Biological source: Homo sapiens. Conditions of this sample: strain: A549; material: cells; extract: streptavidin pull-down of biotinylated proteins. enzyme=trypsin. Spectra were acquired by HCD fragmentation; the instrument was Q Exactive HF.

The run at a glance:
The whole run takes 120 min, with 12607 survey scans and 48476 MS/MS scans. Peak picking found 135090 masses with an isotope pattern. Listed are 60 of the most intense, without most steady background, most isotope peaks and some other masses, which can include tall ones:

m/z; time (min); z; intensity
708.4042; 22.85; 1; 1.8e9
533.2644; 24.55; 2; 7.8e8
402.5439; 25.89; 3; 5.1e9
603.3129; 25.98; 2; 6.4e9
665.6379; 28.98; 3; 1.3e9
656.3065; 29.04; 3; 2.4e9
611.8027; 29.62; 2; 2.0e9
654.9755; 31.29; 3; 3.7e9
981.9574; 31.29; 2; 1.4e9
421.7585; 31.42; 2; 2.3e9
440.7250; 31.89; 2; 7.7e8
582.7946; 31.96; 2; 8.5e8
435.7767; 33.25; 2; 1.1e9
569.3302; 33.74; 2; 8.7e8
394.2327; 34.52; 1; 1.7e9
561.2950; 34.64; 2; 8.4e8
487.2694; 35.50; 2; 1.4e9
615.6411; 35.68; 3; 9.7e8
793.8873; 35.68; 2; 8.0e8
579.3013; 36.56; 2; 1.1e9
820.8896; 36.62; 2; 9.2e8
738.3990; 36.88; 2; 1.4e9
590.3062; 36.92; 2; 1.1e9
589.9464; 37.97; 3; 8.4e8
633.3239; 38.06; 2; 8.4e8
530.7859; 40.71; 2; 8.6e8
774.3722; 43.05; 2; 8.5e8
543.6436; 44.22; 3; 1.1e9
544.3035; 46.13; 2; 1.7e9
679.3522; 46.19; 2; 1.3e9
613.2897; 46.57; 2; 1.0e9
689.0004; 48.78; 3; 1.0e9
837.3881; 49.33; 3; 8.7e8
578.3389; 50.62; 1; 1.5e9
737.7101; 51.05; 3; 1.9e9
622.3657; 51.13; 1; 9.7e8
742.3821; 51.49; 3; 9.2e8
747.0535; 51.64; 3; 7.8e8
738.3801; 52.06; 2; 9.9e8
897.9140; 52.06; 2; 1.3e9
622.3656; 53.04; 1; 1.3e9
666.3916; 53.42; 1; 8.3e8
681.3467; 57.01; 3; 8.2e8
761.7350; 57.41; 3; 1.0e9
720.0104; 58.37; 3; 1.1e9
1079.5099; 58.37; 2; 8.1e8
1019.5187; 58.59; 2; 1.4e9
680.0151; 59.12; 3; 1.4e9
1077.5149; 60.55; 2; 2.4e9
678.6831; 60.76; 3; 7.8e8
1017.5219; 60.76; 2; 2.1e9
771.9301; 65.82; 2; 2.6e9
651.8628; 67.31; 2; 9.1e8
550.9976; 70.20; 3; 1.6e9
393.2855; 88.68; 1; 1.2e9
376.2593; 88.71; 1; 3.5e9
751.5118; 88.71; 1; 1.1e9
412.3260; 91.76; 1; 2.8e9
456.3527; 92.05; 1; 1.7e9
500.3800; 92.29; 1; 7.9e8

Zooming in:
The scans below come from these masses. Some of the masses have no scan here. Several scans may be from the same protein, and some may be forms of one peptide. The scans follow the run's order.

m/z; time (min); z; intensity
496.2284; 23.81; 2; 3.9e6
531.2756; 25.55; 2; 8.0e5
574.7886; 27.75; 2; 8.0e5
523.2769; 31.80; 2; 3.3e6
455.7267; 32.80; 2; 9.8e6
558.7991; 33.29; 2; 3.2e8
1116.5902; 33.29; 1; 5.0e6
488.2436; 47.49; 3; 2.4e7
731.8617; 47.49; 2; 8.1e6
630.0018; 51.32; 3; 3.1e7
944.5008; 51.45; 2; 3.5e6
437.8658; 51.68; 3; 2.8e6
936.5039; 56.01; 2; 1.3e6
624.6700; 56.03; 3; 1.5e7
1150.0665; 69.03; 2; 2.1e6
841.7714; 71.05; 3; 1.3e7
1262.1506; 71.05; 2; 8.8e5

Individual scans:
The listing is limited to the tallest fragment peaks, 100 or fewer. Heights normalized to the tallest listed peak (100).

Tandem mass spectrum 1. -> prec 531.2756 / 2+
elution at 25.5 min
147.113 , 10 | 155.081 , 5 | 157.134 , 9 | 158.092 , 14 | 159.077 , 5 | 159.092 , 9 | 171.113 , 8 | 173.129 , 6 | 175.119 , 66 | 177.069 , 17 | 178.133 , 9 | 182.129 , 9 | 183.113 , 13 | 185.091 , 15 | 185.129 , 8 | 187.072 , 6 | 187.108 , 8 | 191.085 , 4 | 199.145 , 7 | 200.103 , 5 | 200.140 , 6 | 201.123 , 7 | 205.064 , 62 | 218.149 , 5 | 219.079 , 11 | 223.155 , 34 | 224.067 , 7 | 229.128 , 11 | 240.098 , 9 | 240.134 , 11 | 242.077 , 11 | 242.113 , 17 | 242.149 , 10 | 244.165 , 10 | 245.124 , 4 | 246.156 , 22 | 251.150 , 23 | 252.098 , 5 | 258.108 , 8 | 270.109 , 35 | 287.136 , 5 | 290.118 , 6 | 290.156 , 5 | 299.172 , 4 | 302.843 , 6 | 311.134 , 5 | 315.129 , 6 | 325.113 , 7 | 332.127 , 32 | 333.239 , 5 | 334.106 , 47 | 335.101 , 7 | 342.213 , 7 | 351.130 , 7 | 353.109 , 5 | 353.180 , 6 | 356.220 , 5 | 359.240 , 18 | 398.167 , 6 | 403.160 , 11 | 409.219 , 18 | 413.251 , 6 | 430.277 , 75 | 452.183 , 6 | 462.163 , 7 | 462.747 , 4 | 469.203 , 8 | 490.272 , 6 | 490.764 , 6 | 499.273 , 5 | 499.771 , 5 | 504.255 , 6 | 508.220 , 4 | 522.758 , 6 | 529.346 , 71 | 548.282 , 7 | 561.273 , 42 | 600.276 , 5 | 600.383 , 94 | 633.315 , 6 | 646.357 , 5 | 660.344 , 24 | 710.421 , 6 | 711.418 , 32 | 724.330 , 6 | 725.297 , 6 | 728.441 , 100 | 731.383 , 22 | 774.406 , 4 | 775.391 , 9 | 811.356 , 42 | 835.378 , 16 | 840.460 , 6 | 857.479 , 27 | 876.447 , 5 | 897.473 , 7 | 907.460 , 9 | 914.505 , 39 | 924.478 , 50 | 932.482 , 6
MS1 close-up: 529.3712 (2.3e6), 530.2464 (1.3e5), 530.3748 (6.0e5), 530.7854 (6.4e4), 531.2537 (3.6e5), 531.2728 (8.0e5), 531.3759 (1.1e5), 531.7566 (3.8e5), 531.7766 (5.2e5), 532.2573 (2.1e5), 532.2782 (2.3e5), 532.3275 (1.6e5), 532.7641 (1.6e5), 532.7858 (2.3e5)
Marked peaks:
* 157.134 = internal AL-28
* 158.092 = y1-17
* 159.077 = internal GE-28
* 171.113 = internal AV
* 175.119 = y1
* 177.069 = a2
* 185.129 = internal AL
* 187.072 = internal GE
* 200.103 = internal QA
* 205.064 = b2
* 229.128 = y2-17
* 240.098 = internal EQ-18
* 242.149 = internal AVA
* 246.156 = y2
* 258.108 = internal EQ
* 270.109 = b3-64
* 299.172 = internal QAV
* 315.129 = internal GEQ
* 334.106 = b3
* 342.213 = y3-17
* 359.240 = y3
* 398.167 = b4-64
* 413.251 = y4-17
* 430.277 = y4
* 462.163 = b4
* 469.203 = b5-64
* 499.273 = precursor-64^2
* 499.771 = precursor-64^2 iso1
* 522.758 = precursor-17^2
* 529.346 = y5
* 600.383 = y6
* 711.418 = y7-17
* 728.441 = y7
* 840.460 = y8-17
* 857.479 = y8
* 897.473 = y9-17
* 914.505 = y9
Candidate sequences: {"M[Oxidation]GEQAVALAR": "99%"}
Protein: Propionyl-CoA carboxylase alpha chain, mitochondrial (PCCA, P05165)

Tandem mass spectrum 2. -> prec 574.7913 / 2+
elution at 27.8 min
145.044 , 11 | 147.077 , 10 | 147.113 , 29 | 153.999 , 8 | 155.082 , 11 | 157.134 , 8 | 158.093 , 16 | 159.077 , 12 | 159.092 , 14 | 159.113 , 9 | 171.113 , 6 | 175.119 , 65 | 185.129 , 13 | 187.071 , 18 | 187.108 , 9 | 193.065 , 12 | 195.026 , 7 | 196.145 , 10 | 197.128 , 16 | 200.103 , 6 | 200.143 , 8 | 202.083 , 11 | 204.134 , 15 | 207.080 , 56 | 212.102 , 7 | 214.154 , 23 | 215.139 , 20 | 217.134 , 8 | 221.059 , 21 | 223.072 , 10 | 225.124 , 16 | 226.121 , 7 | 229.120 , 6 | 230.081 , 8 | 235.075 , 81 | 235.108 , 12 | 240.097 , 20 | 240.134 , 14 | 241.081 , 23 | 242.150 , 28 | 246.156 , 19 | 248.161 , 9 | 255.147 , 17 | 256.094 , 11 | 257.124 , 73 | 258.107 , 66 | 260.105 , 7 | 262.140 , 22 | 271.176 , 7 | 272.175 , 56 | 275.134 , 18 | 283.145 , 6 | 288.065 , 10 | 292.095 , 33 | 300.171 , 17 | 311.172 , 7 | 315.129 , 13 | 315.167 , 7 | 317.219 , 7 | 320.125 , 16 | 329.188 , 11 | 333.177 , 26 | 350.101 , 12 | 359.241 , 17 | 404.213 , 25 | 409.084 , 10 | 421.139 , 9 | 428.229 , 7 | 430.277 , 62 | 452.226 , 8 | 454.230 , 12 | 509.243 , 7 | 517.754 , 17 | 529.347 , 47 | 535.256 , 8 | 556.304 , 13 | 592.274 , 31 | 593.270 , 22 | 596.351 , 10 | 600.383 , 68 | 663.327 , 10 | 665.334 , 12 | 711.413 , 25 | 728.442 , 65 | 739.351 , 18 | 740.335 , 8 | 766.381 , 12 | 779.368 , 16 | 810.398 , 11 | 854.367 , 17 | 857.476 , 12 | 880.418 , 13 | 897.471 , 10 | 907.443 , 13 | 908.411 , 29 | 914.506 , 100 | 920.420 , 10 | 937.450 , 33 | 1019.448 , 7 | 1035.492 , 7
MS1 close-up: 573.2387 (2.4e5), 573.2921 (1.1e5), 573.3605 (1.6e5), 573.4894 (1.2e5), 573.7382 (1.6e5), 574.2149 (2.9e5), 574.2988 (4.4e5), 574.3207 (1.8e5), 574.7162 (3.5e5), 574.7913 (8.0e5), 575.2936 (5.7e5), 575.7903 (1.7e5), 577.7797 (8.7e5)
Compared with scan 1, this peptide measures about 87.03 Da heavier. The peaks in common include scan 1's y2, y3, y4, y5, y6, y7, y8 and y9. Moved by the same mass: scan 1's b2 to 292.095 (b3 here), b3 to 421.139 (b4 here).
Marked peaks:
* 158.093 = y1-17
* 175.119 = y1
* 207.080 = a2
* 235.075 = b2
* 242.150 = internal AVA
* 246.156 = y2
* 292.095 = b3
* 315.129 = internal GEQ
* 350.101 = internal M[Dioxidation]GE
* 359.241 = y3
* 421.139 = b4
* 430.277 = y4
* 529.347 = y5
* 600.383 = y6
* 711.413 = y7-17
* 728.442 = y7
* 857.476 = y8
* 897.471 = y9-17
* 914.506 = y9
Candidate sequences: {"AM[Dioxidation]GEQAVALAR": "85%"}
Protein: Propionyl-CoA carboxylase alpha chain, mitochondrial (PCCA, P05165)

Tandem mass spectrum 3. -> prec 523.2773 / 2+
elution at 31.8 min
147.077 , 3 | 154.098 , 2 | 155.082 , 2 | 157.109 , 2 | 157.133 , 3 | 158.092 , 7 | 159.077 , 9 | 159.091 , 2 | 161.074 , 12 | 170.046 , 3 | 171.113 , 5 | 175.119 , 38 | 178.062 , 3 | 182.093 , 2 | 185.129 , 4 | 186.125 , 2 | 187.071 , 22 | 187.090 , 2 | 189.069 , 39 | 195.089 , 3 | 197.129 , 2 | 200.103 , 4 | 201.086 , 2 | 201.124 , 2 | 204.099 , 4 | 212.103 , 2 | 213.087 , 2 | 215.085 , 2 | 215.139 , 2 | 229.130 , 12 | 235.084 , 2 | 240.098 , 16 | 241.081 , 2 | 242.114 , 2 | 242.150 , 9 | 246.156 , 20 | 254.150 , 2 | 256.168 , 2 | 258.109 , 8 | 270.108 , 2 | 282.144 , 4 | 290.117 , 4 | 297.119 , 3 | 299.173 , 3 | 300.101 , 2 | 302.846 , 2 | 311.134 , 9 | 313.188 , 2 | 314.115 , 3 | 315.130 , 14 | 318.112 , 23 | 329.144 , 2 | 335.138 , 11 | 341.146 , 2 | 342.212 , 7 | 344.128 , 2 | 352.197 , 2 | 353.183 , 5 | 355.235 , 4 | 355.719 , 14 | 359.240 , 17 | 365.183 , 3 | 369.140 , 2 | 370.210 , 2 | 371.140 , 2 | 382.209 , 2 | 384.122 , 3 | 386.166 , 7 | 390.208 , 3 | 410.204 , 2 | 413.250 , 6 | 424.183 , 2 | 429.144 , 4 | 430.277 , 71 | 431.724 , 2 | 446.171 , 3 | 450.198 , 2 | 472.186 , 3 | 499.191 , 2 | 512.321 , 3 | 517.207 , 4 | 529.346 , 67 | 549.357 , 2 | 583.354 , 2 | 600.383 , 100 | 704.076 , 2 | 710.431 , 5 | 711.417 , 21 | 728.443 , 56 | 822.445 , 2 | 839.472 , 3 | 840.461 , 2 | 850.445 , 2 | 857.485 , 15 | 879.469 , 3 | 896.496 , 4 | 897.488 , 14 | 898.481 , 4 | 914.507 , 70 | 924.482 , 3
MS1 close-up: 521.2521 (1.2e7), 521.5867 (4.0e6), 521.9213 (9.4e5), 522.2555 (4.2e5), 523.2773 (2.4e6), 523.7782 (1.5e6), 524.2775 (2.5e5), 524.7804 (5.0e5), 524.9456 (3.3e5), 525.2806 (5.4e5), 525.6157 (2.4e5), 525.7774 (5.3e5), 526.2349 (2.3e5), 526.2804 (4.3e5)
Compared with scan 1, the neutral mass is about 16.00 Da lighter. Shared peaks include that scan's y2, y3, y4, y5, y6, y7, y8 and y9. Shifted by that mass: that scan's b2 to 189.069, b3 to 318.112, b4 to 446.171.
Marked peaks:
* 157.109 = y1-18
* 157.133 = internal AL-28
* 158.092 = y1-17
* 159.077 = internal GE-28
* 161.074 = a2
* 171.113 = internal AV
* 175.119 = y1
* 185.129 = internal AL
* 187.071 = internal GE
* 189.069 = b2
* 200.103 = internal QA
* 229.130 = y2-17
* 240.098 = internal EQ-18
* 242.150 = internal AVA
* 246.156 = y2
* 256.168 = internal ALA
* 258.109 = internal EQ
* 290.117 = a3
* 297.119 = internal GEQ-18
* 299.173 = internal QAV
* 300.101 = b3-18
* 311.134 = internal EQA-18
* 315.130 = internal GEQ
* 318.112 = b3
* 329.144 = internal EQA
* 342.212 = y3-17
* 355.235 = internal AVAL
* 359.240 = y3
* 370.210 = internal QAVA
* 386.166 = internal GEQA
* 413.250 = y4-17
* 429.144 = b4-17
* 430.277 = y4
* 446.171 = b4
* 512.321 = y5-17
* 517.207 = b5
* 529.346 = y5
* 583.354 = y6-17
* 600.383 = y6
* 711.417 = y7-17
* 728.443 = y7
* 839.472 = y8-18
* 840.461 = y8-17
* 857.485 = y8
* 896.496 = y9-18
* 914.507 = y9
Candidate sequences: {"MGEQAVALAR": "99%"}
Protein: Propionyl-CoA carboxylase alpha chain, mitochondrial (PCCA, P05165)

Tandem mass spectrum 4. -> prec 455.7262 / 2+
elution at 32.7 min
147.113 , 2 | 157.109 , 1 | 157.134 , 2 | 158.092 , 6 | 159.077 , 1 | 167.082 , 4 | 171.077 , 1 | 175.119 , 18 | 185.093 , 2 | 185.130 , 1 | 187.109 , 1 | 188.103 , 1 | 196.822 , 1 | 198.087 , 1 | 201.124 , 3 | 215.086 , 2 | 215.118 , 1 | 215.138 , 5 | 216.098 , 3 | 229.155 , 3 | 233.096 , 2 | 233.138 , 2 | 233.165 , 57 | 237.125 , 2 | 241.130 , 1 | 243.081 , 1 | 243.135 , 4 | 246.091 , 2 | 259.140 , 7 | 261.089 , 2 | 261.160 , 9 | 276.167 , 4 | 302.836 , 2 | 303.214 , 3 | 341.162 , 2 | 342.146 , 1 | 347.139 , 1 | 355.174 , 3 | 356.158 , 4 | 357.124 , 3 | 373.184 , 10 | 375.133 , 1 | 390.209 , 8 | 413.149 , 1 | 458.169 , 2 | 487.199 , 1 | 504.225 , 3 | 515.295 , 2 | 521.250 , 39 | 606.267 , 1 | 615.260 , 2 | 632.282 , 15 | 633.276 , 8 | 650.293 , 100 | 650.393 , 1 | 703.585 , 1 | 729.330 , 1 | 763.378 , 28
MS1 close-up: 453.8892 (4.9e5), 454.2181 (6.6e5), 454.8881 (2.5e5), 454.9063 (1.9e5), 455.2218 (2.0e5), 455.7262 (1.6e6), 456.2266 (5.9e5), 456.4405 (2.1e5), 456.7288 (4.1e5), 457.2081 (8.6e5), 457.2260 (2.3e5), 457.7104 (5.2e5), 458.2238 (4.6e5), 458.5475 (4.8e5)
Marked peaks:
* 157.109 = y1-18
* 158.092 = y1-17
* 175.119 = y1
* 188.103 = internal NT-28
* 198.087 = internal NT-18
* 215.138 = internal LE-28
* 216.098 = internal NT
* 233.096 = internal EM-28
* 233.165 = a2
* 243.081 = internal EM-18
* 243.135 = internal LE
* 246.091 = internal MN
* 259.140 = y2-17
* 261.089 = internal EM
* 261.160 = b2
* 276.167 = y2
* 347.139 = internal MNT
* 357.124 = internal EMN-18
* 373.184 = y3-17
* 375.133 = internal EMN
* 504.225 = y4-17
* 632.282 = y5-18
* 650.293 = y5
* 763.378 = y6
Candidate sequences: {"FLEMNTR": "99%"}
Protein: Propionyl-CoA carboxylase alpha chain, mitochondrial (PCCA, P05165)

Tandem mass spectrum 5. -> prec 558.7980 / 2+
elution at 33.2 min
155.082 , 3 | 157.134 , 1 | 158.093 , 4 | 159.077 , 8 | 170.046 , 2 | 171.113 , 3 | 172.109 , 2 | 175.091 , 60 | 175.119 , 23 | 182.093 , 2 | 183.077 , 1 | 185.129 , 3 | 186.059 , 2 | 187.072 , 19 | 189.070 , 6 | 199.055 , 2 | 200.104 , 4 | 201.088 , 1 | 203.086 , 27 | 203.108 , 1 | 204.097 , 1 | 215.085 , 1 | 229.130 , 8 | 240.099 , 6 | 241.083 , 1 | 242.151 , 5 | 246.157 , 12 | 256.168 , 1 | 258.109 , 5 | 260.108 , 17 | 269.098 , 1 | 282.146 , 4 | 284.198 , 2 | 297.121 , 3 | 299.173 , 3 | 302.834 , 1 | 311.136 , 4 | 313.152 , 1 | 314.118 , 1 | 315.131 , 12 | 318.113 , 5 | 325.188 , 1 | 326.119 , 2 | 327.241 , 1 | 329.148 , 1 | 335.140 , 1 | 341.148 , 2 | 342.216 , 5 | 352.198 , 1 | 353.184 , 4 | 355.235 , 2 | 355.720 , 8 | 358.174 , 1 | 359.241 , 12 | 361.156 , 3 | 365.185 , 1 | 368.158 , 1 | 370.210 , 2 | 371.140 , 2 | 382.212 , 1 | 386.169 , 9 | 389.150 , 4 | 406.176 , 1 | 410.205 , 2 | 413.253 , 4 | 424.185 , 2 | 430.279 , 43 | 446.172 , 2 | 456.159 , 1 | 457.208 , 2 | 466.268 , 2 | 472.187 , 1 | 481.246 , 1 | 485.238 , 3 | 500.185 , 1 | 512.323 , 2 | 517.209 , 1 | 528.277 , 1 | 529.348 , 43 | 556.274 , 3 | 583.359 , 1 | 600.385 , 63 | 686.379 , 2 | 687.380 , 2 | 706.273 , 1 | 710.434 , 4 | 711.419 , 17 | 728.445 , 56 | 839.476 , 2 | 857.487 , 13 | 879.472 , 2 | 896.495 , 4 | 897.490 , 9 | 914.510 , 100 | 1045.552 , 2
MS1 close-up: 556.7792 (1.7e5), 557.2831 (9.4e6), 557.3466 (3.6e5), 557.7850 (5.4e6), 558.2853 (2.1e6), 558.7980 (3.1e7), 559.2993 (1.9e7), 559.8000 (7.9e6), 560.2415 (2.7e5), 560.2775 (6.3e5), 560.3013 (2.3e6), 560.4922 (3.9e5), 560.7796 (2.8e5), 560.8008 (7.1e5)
Compared with scan 2, this peptide measures about 31.99 Da lighter. Shared peaks include scan 2's y2, y3, y4, y5, y6, y7, y8 and y9. Shifted by that mass: that scan's b2 to 203.086, b3 to 260.108, b4 to 389.150.
Marked peaks:
* 157.134 = internal AL-28
* 158.093 = y1-17
* 159.077 = internal GE-28
* 171.113 = internal AV
* 172.109 = internal QA-28
* 175.091 = a2
* 175.119 = y1
* 185.129 = internal AL
* 187.072 = internal GE
* 189.070 = internal MG
* 200.104 = internal QA
* 203.086 = b2
* 229.130 = y2-17
* 240.099 = internal EQ-18
* 242.151 = internal AVA
* 246.157 = y2
* 256.168 = internal ALA
* 258.109 = internal EQ
* 260.108 = b3
* 284.198 = internal VAL
* 297.121 = internal GEQ-18
* 299.173 = internal QAV
* 311.136 = internal EQA-18
* 315.131 = internal GEQ
* 318.113 = internal MGE
* 329.148 = internal EQA
* 342.216 = y3-17
* 355.235 = internal AVAL
* 359.241 = y3
* 361.156 = a4
* 370.210 = internal QAVA
* 371.140 = b4-18
* 386.169 = internal GEQA
* 389.150 = b4
* 413.253 = y4-17
* 430.279 = y4
* 446.172 = internal MGEQ
* 500.185 = b5-17
* 512.323 = y5-17
* 517.209 = b5
* 529.348 = y5
* 583.359 = y6-17
* 600.385 = y6
* 711.419 = y7-17
* 728.445 = y7
* 839.476 = y8-18
* 857.487 = y8
* 896.495 = y9-18
* 897.490 = y9-17
* 914.510 = y9
* 1045.552 = y10
Candidate sequences: {"AMGEQAVALAR": "99%"}
Protein: Propionyl-CoA carboxylase alpha chain, mitochondrial (PCCA, P05165)

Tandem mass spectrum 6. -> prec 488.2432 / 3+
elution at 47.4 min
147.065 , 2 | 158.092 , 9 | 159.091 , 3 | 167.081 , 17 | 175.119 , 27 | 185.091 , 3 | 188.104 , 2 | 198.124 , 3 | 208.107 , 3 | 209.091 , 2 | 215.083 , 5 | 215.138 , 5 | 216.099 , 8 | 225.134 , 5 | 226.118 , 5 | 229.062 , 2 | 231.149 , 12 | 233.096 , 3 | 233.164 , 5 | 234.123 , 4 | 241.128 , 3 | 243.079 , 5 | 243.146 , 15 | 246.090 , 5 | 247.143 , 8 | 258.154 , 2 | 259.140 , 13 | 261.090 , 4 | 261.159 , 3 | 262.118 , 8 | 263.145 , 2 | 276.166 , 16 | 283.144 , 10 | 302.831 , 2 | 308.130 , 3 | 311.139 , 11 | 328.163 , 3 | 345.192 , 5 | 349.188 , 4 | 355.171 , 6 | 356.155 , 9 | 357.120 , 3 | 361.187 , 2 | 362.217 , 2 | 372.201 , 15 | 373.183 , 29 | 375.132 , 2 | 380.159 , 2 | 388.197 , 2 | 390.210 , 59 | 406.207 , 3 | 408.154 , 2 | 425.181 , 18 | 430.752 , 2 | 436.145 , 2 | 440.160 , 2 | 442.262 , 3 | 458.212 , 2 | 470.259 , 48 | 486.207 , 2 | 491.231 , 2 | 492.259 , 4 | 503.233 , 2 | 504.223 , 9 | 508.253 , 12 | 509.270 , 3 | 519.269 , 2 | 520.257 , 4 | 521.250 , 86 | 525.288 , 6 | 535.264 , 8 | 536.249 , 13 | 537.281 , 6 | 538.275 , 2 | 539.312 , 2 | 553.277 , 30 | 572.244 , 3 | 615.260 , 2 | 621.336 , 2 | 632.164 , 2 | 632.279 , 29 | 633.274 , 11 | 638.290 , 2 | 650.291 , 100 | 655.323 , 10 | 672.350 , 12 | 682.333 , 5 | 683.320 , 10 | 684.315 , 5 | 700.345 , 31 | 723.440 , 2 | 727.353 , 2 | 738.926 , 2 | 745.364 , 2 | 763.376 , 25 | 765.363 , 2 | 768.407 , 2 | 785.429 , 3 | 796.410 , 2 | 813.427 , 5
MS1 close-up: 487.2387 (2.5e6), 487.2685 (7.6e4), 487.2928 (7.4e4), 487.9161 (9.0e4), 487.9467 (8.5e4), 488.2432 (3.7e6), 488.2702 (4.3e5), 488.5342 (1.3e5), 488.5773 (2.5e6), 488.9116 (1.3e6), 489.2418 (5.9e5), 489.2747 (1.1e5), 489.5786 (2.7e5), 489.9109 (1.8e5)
Relative to scan 4, the neutral mass is about 552.27 Da heavier. Shared peaks include scan 4's y1, y2, y5 and y6. Moved by the same mass: that scan's b2 to 813.427 (b6 here).
Marked peaks:
* 158.092 = y1-17
* 175.119 = y1
* 188.104 = internal NT-28
* 216.099 = internal NT
* 225.134 = b2-18
* 226.118 = b2-17
* 233.096 = internal EM-28
* 233.164 = internal FL-28
* 234.123 = internal NF-28
* 243.079 = internal EM-18
* 243.146 = b2
* 246.090 = internal MN
* 258.154 = y2-18
* 259.140 = y2-17
* 261.090 = internal EM
* 261.159 = internal FL
* 262.118 = internal NF
* 276.166 = y2
* 283.144 = internal FY-28
* 311.139 = internal FY
* 357.120 = internal EMN-18
* 362.217 = a3
* 372.201 = b3-18
* 373.183 = b3-17
* 375.132 = internal EMN
* 390.210 = b3
* 425.181 = internal NFY
* 504.223 = y4-17
* 521.250 = y4
* 535.264 = b4-18
* 536.249 = b4-17
* 553.277 = b4
* 632.279 = y5-18
* 650.291 = y5
* 672.350 = a5
* 682.333 = b5-18
* 683.320 = b5-17
* 700.345 = b5
* 745.364 = y6-18
* 763.376 = y6
* 785.429 = a6
* 813.427 = b6
Candidate sequences: {"KNFYFLEMNTR": "99%"}
Protein: Propionyl-CoA carboxylase alpha chain, mitochondrial (PCCA, P05165)

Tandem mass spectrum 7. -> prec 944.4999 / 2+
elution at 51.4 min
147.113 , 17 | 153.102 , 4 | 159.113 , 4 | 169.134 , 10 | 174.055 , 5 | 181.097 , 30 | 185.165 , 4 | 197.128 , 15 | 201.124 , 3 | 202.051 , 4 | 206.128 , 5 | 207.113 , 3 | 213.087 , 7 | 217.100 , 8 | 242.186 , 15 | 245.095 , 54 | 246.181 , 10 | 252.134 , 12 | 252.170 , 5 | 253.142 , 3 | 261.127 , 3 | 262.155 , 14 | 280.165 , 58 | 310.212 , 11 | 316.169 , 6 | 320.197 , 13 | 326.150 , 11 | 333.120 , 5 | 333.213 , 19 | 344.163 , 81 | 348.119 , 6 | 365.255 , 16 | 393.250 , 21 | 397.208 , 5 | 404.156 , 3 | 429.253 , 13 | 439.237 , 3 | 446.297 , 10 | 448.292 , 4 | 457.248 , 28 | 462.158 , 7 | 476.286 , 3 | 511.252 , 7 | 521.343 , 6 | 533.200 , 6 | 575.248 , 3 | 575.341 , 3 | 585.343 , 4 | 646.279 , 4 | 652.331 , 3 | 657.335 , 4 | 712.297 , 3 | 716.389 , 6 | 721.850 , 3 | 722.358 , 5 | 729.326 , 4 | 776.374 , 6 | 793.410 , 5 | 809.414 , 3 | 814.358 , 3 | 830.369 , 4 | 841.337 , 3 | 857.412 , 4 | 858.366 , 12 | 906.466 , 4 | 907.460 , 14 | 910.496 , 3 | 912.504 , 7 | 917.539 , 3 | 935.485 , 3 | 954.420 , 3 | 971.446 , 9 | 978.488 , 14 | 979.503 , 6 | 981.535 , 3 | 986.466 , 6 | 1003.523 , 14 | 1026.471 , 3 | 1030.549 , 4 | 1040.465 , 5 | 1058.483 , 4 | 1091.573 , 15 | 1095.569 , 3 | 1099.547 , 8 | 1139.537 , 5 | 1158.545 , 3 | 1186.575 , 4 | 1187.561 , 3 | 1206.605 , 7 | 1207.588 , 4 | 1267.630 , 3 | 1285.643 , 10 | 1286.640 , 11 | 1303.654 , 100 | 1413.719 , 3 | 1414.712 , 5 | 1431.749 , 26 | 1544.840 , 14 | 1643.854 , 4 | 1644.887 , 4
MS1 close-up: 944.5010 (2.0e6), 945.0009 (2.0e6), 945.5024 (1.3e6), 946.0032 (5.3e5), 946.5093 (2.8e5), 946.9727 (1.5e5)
Marked peaks:
* 147.113 = y1
* 169.134 = internal PV-28
* 181.097 = b2-64
* 197.128 = internal PV
* 201.124 = internal LS
* 213.087 = internal PD
* 217.100 = a2
* 242.186 = internal IK
* 245.095 = b2
* 246.181 = y2
* 280.165 = b3-64
* 310.212 = internal PVI
* 316.169 = a3
* 326.150 = b3-18
* 333.120 = internal NW[Dioxidation]
* 333.213 = y3
* 344.163 = b3
* 348.119 = internal W[Dioxidation]E
* 393.250 = b4-64
* 397.208 = internal PDIA
* 404.156 = internal ANW[Dioxidation]
* 429.253 = a4
* 439.237 = b4-18
* 446.297 = y4
* 457.248 = b4
* 511.252 = internal PDIAN
* 521.343 = b5-64
* 533.200 = internal ANW[Dioxidation]E
* 575.248 = internal NW[Dioxidation]EL
* 575.341 = y5
* 585.343 = b5
* 652.331 = y11^2
* 657.335 = b11^2
* 721.850 = b12^2
* 776.374 = y6-17
* 793.410 = y6
* 907.460 = y7
* 910.496 = b8
* 912.504 = precursor-64^2
* 935.485 = precursor-18^2
* 978.488 = y8
* 981.535 = b9
* 1091.573 = y9
* 1206.605 = y10
* 1285.643 = y11-18
* 1286.640 = y11-17
* 1303.654 = y11
* 1414.712 = y12-17
* 1431.749 = y12
* 1544.840 = y13
Candidate sequences: {"M[Oxidation]PVIKPDIANW[Dioxidation]ELSVK": "90%"}
Protein: Propionyl-CoA carboxylase alpha chain, mitochondrial (PCCA, P05165)

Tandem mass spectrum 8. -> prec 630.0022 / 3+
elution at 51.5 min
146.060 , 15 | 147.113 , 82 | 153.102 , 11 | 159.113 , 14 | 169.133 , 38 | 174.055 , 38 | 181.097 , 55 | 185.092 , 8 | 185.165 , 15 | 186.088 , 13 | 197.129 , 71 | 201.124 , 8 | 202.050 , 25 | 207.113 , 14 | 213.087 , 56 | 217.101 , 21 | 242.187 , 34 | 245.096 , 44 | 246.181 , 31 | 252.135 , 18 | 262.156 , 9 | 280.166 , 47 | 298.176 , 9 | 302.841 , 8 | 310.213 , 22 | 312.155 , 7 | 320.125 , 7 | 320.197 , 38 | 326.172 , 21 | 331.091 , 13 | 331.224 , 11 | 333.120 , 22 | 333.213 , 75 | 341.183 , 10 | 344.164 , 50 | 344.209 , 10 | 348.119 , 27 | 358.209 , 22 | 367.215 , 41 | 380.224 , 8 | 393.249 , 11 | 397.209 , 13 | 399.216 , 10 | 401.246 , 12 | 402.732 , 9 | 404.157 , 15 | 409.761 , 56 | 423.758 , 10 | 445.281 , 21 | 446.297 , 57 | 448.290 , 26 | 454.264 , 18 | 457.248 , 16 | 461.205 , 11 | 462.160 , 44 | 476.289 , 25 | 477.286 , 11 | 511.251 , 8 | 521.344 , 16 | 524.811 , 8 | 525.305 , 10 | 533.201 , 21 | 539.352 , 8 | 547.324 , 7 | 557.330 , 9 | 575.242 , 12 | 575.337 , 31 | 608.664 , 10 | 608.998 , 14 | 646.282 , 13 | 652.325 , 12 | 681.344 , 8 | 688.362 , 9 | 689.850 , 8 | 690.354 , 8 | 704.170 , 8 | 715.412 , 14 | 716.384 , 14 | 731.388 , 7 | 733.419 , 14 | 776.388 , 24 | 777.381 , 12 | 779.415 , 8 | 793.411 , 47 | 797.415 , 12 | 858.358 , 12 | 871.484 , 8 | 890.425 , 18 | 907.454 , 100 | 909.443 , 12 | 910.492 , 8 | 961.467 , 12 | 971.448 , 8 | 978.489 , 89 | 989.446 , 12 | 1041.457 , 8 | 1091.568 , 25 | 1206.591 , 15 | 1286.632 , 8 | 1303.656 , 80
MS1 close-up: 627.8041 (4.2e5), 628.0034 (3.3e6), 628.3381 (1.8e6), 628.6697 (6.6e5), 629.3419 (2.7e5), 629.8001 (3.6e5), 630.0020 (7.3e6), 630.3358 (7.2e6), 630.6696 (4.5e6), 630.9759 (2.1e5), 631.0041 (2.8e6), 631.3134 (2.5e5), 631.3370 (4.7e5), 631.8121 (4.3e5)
Same neutral mass as scan 7, in a different charge state and at about the same time. Recurring here: that scan's y5, y6, y7, y8, y9, y10, y11 and y11^2.
Marked peaks:
* 147.113 = y1
* 169.133 = internal PV-28
* 181.097 = b2-64
* 185.092 = internal PD-28
* 186.088 = internal AN
* 197.129 = internal PV
* 201.124 = internal LS
* 213.087 = internal PD
* 217.101 = a2
* 242.187 = internal IK
* 245.096 = b2
* 246.181 = y2
* 280.166 = b3-64
* 310.213 = internal PVI
* 320.125 = internal W[Dioxidation]E-28
* 326.172 = internal PDI
* 333.120 = internal NW[Dioxidation]
* 333.213 = y3
* 341.183 = internal KPD
* 344.164 = b3
* 348.119 = internal W[Dioxidation]E
* 393.249 = b4-64
* 397.209 = y6^2
* 399.216 = b7^2
* 404.157 = internal ANW[Dioxidation]
* 446.297 = y4
* 454.264 = internal IKPD
* 457.248 = b4
* 461.205 = internal W[Dioxidation]EL
* 462.160 = internal NW[Dioxidation]E
* 511.251 = internal PDIAN
* 521.344 = b5-64
* 533.201 = internal ANW[Dioxidation]E
* 557.330 = y5-18
* 575.242 = internal NW[Dioxidation]EL
* 575.337 = y5
* 608.664 = precursor-64^3
* 608.998 = precursor-64^3 iso1
* 652.325 = y11^2
* 716.384 = y12^2
* 733.419 = b7-64
* 776.388 = y6-17
* 779.415 = b7-18
* 793.411 = y6
* 797.415 = b7
* 890.425 = y7-17
* 907.454 = y7
* 961.467 = y8-17
* 978.489 = y8
* 1091.568 = y9
* 1206.591 = y10
* 1286.632 = y11-17
* 1303.656 = y11
Candidate sequences: {"M[Oxidation]PVIKPDIANW[Dioxidation]ELSVK": "90%"}
Protein: Propionyl-CoA carboxylase alpha chain, mitochondrial (PCCA, P05165)

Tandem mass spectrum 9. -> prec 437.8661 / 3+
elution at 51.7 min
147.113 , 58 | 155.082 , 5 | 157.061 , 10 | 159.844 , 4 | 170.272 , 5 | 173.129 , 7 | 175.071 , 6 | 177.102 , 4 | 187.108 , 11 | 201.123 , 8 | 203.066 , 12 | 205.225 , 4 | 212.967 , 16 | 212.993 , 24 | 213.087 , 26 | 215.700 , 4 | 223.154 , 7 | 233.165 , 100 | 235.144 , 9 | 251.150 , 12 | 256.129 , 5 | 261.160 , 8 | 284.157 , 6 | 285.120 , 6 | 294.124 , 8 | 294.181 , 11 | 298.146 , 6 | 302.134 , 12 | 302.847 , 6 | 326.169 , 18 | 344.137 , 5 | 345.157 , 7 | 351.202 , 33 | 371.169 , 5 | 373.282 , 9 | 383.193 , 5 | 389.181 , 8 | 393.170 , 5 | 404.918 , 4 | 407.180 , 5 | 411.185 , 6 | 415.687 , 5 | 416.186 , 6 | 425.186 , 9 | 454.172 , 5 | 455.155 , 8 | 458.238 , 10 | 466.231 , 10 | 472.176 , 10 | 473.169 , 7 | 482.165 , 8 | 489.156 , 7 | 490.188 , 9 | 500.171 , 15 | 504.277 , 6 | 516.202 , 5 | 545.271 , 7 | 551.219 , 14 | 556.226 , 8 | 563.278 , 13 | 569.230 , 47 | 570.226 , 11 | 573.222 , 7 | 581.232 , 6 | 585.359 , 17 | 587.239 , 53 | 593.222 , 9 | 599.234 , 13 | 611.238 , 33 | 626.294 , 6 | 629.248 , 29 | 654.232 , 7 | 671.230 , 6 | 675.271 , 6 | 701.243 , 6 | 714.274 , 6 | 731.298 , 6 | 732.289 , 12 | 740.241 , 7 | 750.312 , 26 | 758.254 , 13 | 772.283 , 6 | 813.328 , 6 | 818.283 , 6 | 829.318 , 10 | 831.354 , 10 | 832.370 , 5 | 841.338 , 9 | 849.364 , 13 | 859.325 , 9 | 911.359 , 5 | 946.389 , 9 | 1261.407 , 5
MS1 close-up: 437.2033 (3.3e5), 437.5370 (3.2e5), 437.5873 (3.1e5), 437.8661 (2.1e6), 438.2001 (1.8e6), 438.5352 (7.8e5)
Marked peaks:
* 147.113 = y1
* 233.165 = a2
* 261.160 = b2
* 285.120 = y5-18^2
* 294.124 = y5^2
* 294.181 = y2
* 302.134 = internal SDV
* 351.202 = y3
* 416.186 = y7-18^2
* 425.186 = y7^2
* 472.176 = y4-18
* 490.188 = y4
* 569.230 = y5-18
* 587.239 = y5
* 732.289 = y6-18
* 750.312 = y6
* 831.354 = y7-18
* 849.364 = y7
* 946.389 = y8-18
Candidate sequences: {"FLSDVYPDGFK + an aluminium ion in place of three protons (+23.958 Da) (site open)": "90%"}
Protein: Propionyl-CoA carboxylase alpha chain, mitochondrial (PCCA, P05165)

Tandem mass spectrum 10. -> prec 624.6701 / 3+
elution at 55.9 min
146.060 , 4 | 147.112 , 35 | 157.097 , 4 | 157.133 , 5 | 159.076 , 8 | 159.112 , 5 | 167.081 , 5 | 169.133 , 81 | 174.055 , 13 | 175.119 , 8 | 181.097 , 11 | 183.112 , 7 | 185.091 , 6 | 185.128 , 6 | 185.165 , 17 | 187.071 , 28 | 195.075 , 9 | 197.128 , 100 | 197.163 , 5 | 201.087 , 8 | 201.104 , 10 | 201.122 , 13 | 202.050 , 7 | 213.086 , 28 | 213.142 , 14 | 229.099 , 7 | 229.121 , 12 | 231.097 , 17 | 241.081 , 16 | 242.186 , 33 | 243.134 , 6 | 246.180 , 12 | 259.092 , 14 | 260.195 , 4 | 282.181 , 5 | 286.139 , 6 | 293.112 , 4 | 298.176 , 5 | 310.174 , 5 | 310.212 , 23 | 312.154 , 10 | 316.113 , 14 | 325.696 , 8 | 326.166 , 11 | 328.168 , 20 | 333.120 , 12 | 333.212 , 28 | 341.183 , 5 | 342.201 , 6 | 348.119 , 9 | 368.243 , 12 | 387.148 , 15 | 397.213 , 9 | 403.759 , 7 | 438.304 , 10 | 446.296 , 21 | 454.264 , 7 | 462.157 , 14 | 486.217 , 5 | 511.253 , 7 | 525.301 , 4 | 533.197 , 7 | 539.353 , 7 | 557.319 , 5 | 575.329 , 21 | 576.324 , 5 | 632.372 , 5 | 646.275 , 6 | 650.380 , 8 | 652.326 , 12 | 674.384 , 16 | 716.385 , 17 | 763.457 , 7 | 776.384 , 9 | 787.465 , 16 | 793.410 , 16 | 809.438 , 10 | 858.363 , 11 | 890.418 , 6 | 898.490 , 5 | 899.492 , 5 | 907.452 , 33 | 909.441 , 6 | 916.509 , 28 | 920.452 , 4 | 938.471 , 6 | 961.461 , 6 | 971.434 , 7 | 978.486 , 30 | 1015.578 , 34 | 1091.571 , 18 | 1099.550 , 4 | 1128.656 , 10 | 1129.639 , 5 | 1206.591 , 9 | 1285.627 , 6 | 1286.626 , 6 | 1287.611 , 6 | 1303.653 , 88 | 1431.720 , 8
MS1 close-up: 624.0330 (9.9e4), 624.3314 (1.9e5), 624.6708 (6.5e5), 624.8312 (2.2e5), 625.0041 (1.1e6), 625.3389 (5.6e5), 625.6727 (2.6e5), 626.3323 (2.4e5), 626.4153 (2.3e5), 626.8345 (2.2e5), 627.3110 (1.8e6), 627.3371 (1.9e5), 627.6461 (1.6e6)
Relative to scan 8, this peptide measures about 16.00 Da lighter. Shared peaks include scan 8's y6^2, y7, y8, y9, y10, y11, y11^2 and y12^2. Moved by the same mass: scan 8's b2 to 229.099, b3 to 328.168.
Marked peaks:
* 147.112 = y1
* 201.104 = a2
* 229.099 = b2
* 246.180 = y2
* 310.212 = internal PVI
* 328.168 = b3
* 333.212 = y3
* 341.183 = internal KPD
* 397.213 = y6^2
* 438.304 = internal PVIK
* 446.296 = y4
* 454.264 = internal IKPD
* 462.157 = internal NW[Dioxidation]E
* 511.253 = internal PDIAN
* 533.197 = internal ANW[Dioxidation]E
* 557.319 = y5-18
* 575.329 = y5
* 652.326 = y11^2
* 716.385 = y12^2
* 776.384 = y6-17
* 793.410 = y6
* 890.418 = y7-17
* 907.452 = y7
* 961.461 = y8-17
* 978.486 = y8
* 1091.571 = y9
* 1206.591 = y10
* 1285.627 = y11-18
* 1286.626 = y11-17
* 1303.653 = y11
* 1431.720 = y12
Candidate sequences: {"MPVIKPDIANW[Dioxidation]ELSVK": "90%"}
Protein: Propionyl-CoA carboxylase alpha chain, mitochondrial (PCCA, P05165)

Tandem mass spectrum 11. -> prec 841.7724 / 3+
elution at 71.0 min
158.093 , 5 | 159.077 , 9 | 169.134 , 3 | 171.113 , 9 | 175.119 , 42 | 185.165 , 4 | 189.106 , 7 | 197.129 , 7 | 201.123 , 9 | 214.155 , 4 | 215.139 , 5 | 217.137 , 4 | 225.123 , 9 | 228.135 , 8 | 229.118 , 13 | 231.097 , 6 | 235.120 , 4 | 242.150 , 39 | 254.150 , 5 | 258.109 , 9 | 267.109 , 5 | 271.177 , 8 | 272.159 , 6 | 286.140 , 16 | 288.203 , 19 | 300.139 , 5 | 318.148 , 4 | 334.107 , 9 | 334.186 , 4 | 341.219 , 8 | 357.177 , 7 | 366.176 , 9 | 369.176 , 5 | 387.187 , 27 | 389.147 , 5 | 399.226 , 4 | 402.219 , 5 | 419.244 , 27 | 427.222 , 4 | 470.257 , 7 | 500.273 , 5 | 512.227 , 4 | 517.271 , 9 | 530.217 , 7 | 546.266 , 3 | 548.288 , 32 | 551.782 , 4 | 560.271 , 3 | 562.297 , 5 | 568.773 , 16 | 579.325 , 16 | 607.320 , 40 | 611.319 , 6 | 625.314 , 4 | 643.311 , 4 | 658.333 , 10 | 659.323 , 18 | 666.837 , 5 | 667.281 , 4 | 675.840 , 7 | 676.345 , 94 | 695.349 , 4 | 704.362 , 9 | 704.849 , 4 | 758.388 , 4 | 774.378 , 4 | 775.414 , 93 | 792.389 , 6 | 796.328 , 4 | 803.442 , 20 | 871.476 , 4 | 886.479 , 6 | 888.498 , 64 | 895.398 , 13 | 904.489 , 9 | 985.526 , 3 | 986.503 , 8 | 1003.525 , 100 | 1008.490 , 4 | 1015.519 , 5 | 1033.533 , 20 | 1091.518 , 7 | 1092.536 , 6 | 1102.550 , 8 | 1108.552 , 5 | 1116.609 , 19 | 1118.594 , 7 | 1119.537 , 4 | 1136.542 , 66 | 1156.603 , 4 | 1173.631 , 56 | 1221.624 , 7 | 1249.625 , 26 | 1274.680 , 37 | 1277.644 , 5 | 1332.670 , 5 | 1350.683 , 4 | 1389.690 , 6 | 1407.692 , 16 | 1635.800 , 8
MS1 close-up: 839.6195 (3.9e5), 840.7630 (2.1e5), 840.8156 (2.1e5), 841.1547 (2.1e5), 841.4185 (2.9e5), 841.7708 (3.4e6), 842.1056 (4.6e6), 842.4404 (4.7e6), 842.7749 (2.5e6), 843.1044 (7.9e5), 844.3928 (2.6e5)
Marked peaks:
* 158.093 = y1-17
* 159.077 = internal TG
* 169.134 = internal PV-28
* 171.113 = internal GL
* 175.119 = y1
* 197.129 = internal PV
* 201.123 = internal VT
* 214.155 = a2
* 215.139 = internal IT
* 225.123 = b2-17
* 228.135 = internal QV
* 229.118 = internal VE
* 231.097 = internal TE
* 235.120 = internal HP
* 242.150 = b2
* 254.150 = internal ITG-18
* 258.109 = internal QE
* 267.109 = internal EH
* 271.177 = y2-17
* 272.159 = internal ITG
* 286.140 = internal GLD
* 288.203 = y2
* 300.139 = internal CIT-18
* 318.148 = internal CIT
* 334.107 = internal TEC
* 334.186 = internal HPV
* 341.219 = b3
* 357.177 = internal QVE
* 366.176 = internal VEH
* 387.187 = internal TGLD
* 389.147 = internal QEM
* 399.226 = internal GLDL
* 419.244 = y3
* 427.222 = internal PVTE
* 470.257 = b4
* 517.271 = b9^2
* 548.288 = y4
* 568.773 = b10^2
* 579.325 = a5
* 607.320 = b5
* 625.314 = b11^2
* 643.311 = internal PVTECI
* 658.333 = y5-18
* 659.323 = y5-17
* 666.837 = b12-18^2
* 675.840 = b12^2
* 676.345 = y5
* 695.349 = b13-18^2
* 758.388 = y6-17
* 775.414 = y6
* 803.442 = b7
* 871.476 = y7-17
* 886.479 = b8-18
* 888.498 = y7
* 904.489 = b8
* 986.503 = y8-17
* 1003.525 = y8
* 1015.519 = b9-18
* 1033.533 = b9
* 1108.552 = a10
* 1116.609 = y9
* 1136.542 = b10
* 1156.603 = y10-17
* 1173.631 = y10
* 1221.624 = a11
* 1249.625 = b11
* 1274.680 = y11
* 1332.670 = b12-18
* 1350.683 = b12
* 1389.690 = b13-18
* 1407.692 = b13
* 1635.800 = b15
Candidate sequences: {"LQVEHPVTECITGLDLVQEMIR": "99%"}
Protein: Propionyl-CoA carboxylase alpha chain, mitochondrial (PCCA, P05165)

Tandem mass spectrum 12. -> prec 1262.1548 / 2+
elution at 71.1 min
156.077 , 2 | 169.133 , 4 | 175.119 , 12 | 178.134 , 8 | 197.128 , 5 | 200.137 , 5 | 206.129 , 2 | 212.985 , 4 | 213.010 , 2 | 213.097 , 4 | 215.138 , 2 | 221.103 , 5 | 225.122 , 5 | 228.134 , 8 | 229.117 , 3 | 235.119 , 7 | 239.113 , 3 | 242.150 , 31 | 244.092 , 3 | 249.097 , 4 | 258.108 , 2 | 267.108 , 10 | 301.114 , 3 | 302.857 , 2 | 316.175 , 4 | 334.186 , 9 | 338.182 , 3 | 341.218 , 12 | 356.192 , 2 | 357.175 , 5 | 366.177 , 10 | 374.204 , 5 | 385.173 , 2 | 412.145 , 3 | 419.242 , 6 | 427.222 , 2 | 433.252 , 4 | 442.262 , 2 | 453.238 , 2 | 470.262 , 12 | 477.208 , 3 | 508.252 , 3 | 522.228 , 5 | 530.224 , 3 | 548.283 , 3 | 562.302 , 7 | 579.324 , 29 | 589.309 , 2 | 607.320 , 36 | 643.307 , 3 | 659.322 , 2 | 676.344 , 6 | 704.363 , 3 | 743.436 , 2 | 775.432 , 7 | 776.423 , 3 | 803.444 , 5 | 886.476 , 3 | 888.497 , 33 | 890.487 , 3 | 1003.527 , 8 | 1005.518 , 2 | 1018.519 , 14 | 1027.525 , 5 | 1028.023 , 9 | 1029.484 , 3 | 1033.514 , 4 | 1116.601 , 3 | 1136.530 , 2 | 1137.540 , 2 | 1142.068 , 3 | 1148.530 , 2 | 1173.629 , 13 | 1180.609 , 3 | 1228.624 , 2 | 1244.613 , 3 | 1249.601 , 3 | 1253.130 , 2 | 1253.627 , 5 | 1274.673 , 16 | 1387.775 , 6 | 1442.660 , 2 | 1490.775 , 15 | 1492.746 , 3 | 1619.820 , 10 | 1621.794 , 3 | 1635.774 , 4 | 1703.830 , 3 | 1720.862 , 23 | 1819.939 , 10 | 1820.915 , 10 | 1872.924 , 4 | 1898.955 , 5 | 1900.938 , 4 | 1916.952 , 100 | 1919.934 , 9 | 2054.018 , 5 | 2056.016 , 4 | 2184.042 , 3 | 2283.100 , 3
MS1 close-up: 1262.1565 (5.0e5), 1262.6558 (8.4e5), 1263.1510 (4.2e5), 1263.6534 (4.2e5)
Same neutral mass as scan 11, in a different charge state and at about the same time. Recurring here: that scan's y3, y4, y5, y7, y8, y9, y10 and y11.
Marked peaks:
* 169.133 = internal PV-28
* 175.119 = y1
* 197.128 = internal PV
* 200.137 = internal QV-28
* 215.138 = internal IT
* 225.122 = b2-17
* 228.134 = internal QV
* 229.117 = internal VE
* 235.119 = internal HP
* 239.113 = internal EH-28
* 242.150 = b2
* 249.097 = internal EH-18
* 258.108 = internal QE
* 267.108 = internal EH
* 334.186 = internal HPV
* 341.218 = b3
* 357.175 = internal QVE
* 366.177 = internal VEH
* 419.242 = y3
* 427.222 = internal PVTE
* 453.238 = b4-17
* 470.262 = b4
* 530.224 = internal PVTEC
* 548.283 = y4
* 579.324 = a5
* 589.309 = b5-18
* 607.320 = b5
* 643.307 = internal PVTECI
* 659.322 = y5-17
* 676.344 = y5
* 704.363 = b6
* 803.444 = b7
* 886.476 = b8-18
* 888.497 = y7
* 1003.527 = y8
* 1018.519 = y18-18^2
* 1027.525 = y18^2
* 1028.023 = y18^2 iso1
* 1033.514 = b9
* 1116.601 = y9
* 1136.530 = b10
* 1137.540 = b10 iso1
* 1173.629 = y10
* 1249.601 = b11
* 1253.130 = precursor-18^2
* 1253.627 = precursor-17^2
* 1274.673 = y11
* 1387.775 = y12
* 1490.775 = y13
* 1619.820 = y14
* 1635.774 = b15
* 1703.830 = y15-17
* 1720.862 = y15
* 1819.939 = y16
* 1898.955 = y17-18
* 1916.952 = y17
* 2054.018 = y18
Candidate sequences: {"LQVEHPVTECITGLDLVQEMIR": "99%"}
Protein: Propionyl-CoA carboxylase alpha chain, mitochondrial (PCCA, P05165)

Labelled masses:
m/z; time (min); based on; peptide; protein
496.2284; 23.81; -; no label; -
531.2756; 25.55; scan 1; M[Oxidation]GEQAVALAR; PCCA
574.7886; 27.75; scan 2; AM[Dioxidation]GEQAVALAR; PCCA
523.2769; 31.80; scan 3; MGEQAVALAR; PCCA
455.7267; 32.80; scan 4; FLEMNTR; PCCA
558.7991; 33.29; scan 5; AMGEQAVALAR; PCCA
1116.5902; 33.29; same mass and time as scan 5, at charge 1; AMGEQAVALAR; PCCA
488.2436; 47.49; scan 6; KNFYFLEMNTR; PCCA
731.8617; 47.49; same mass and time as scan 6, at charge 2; KNFYFLEMNTR; PCCA
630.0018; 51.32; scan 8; M[Oxidation]PVIKPDIANW[Dioxidation]ELSVK; PCCA
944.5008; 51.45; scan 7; M[Oxidation]PVIKPDIANW[Dioxidation]ELSVK; PCCA
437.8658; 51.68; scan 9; FLSDVYPDGFK with an aluminium ion in place of three protons (+23.958 Da); the site is not settled; PCCA
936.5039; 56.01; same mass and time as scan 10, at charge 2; MPVIKPDIANW[Dioxidation]ELSVK; PCCA
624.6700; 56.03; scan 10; MPVIKPDIANW[Dioxidation]ELSVK; PCCA
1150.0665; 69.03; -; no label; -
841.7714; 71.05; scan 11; LQVEHPVTECITGLDLVQEMIR; PCCA
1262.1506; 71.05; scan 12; LQVEHPVTECITGLDLVQEMIR; PCCA

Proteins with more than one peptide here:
- Scans 1, 2, 3, 4, 5, 6, 7, 8, 9, 10, 11 and 12: 7 peptides of Propionyl-CoA carboxylase alpha chain, mitochondrial (PCCA, P05165). These scans cover residues 315-325, 343-375, 503-513 and 549-564 of its 728 residues.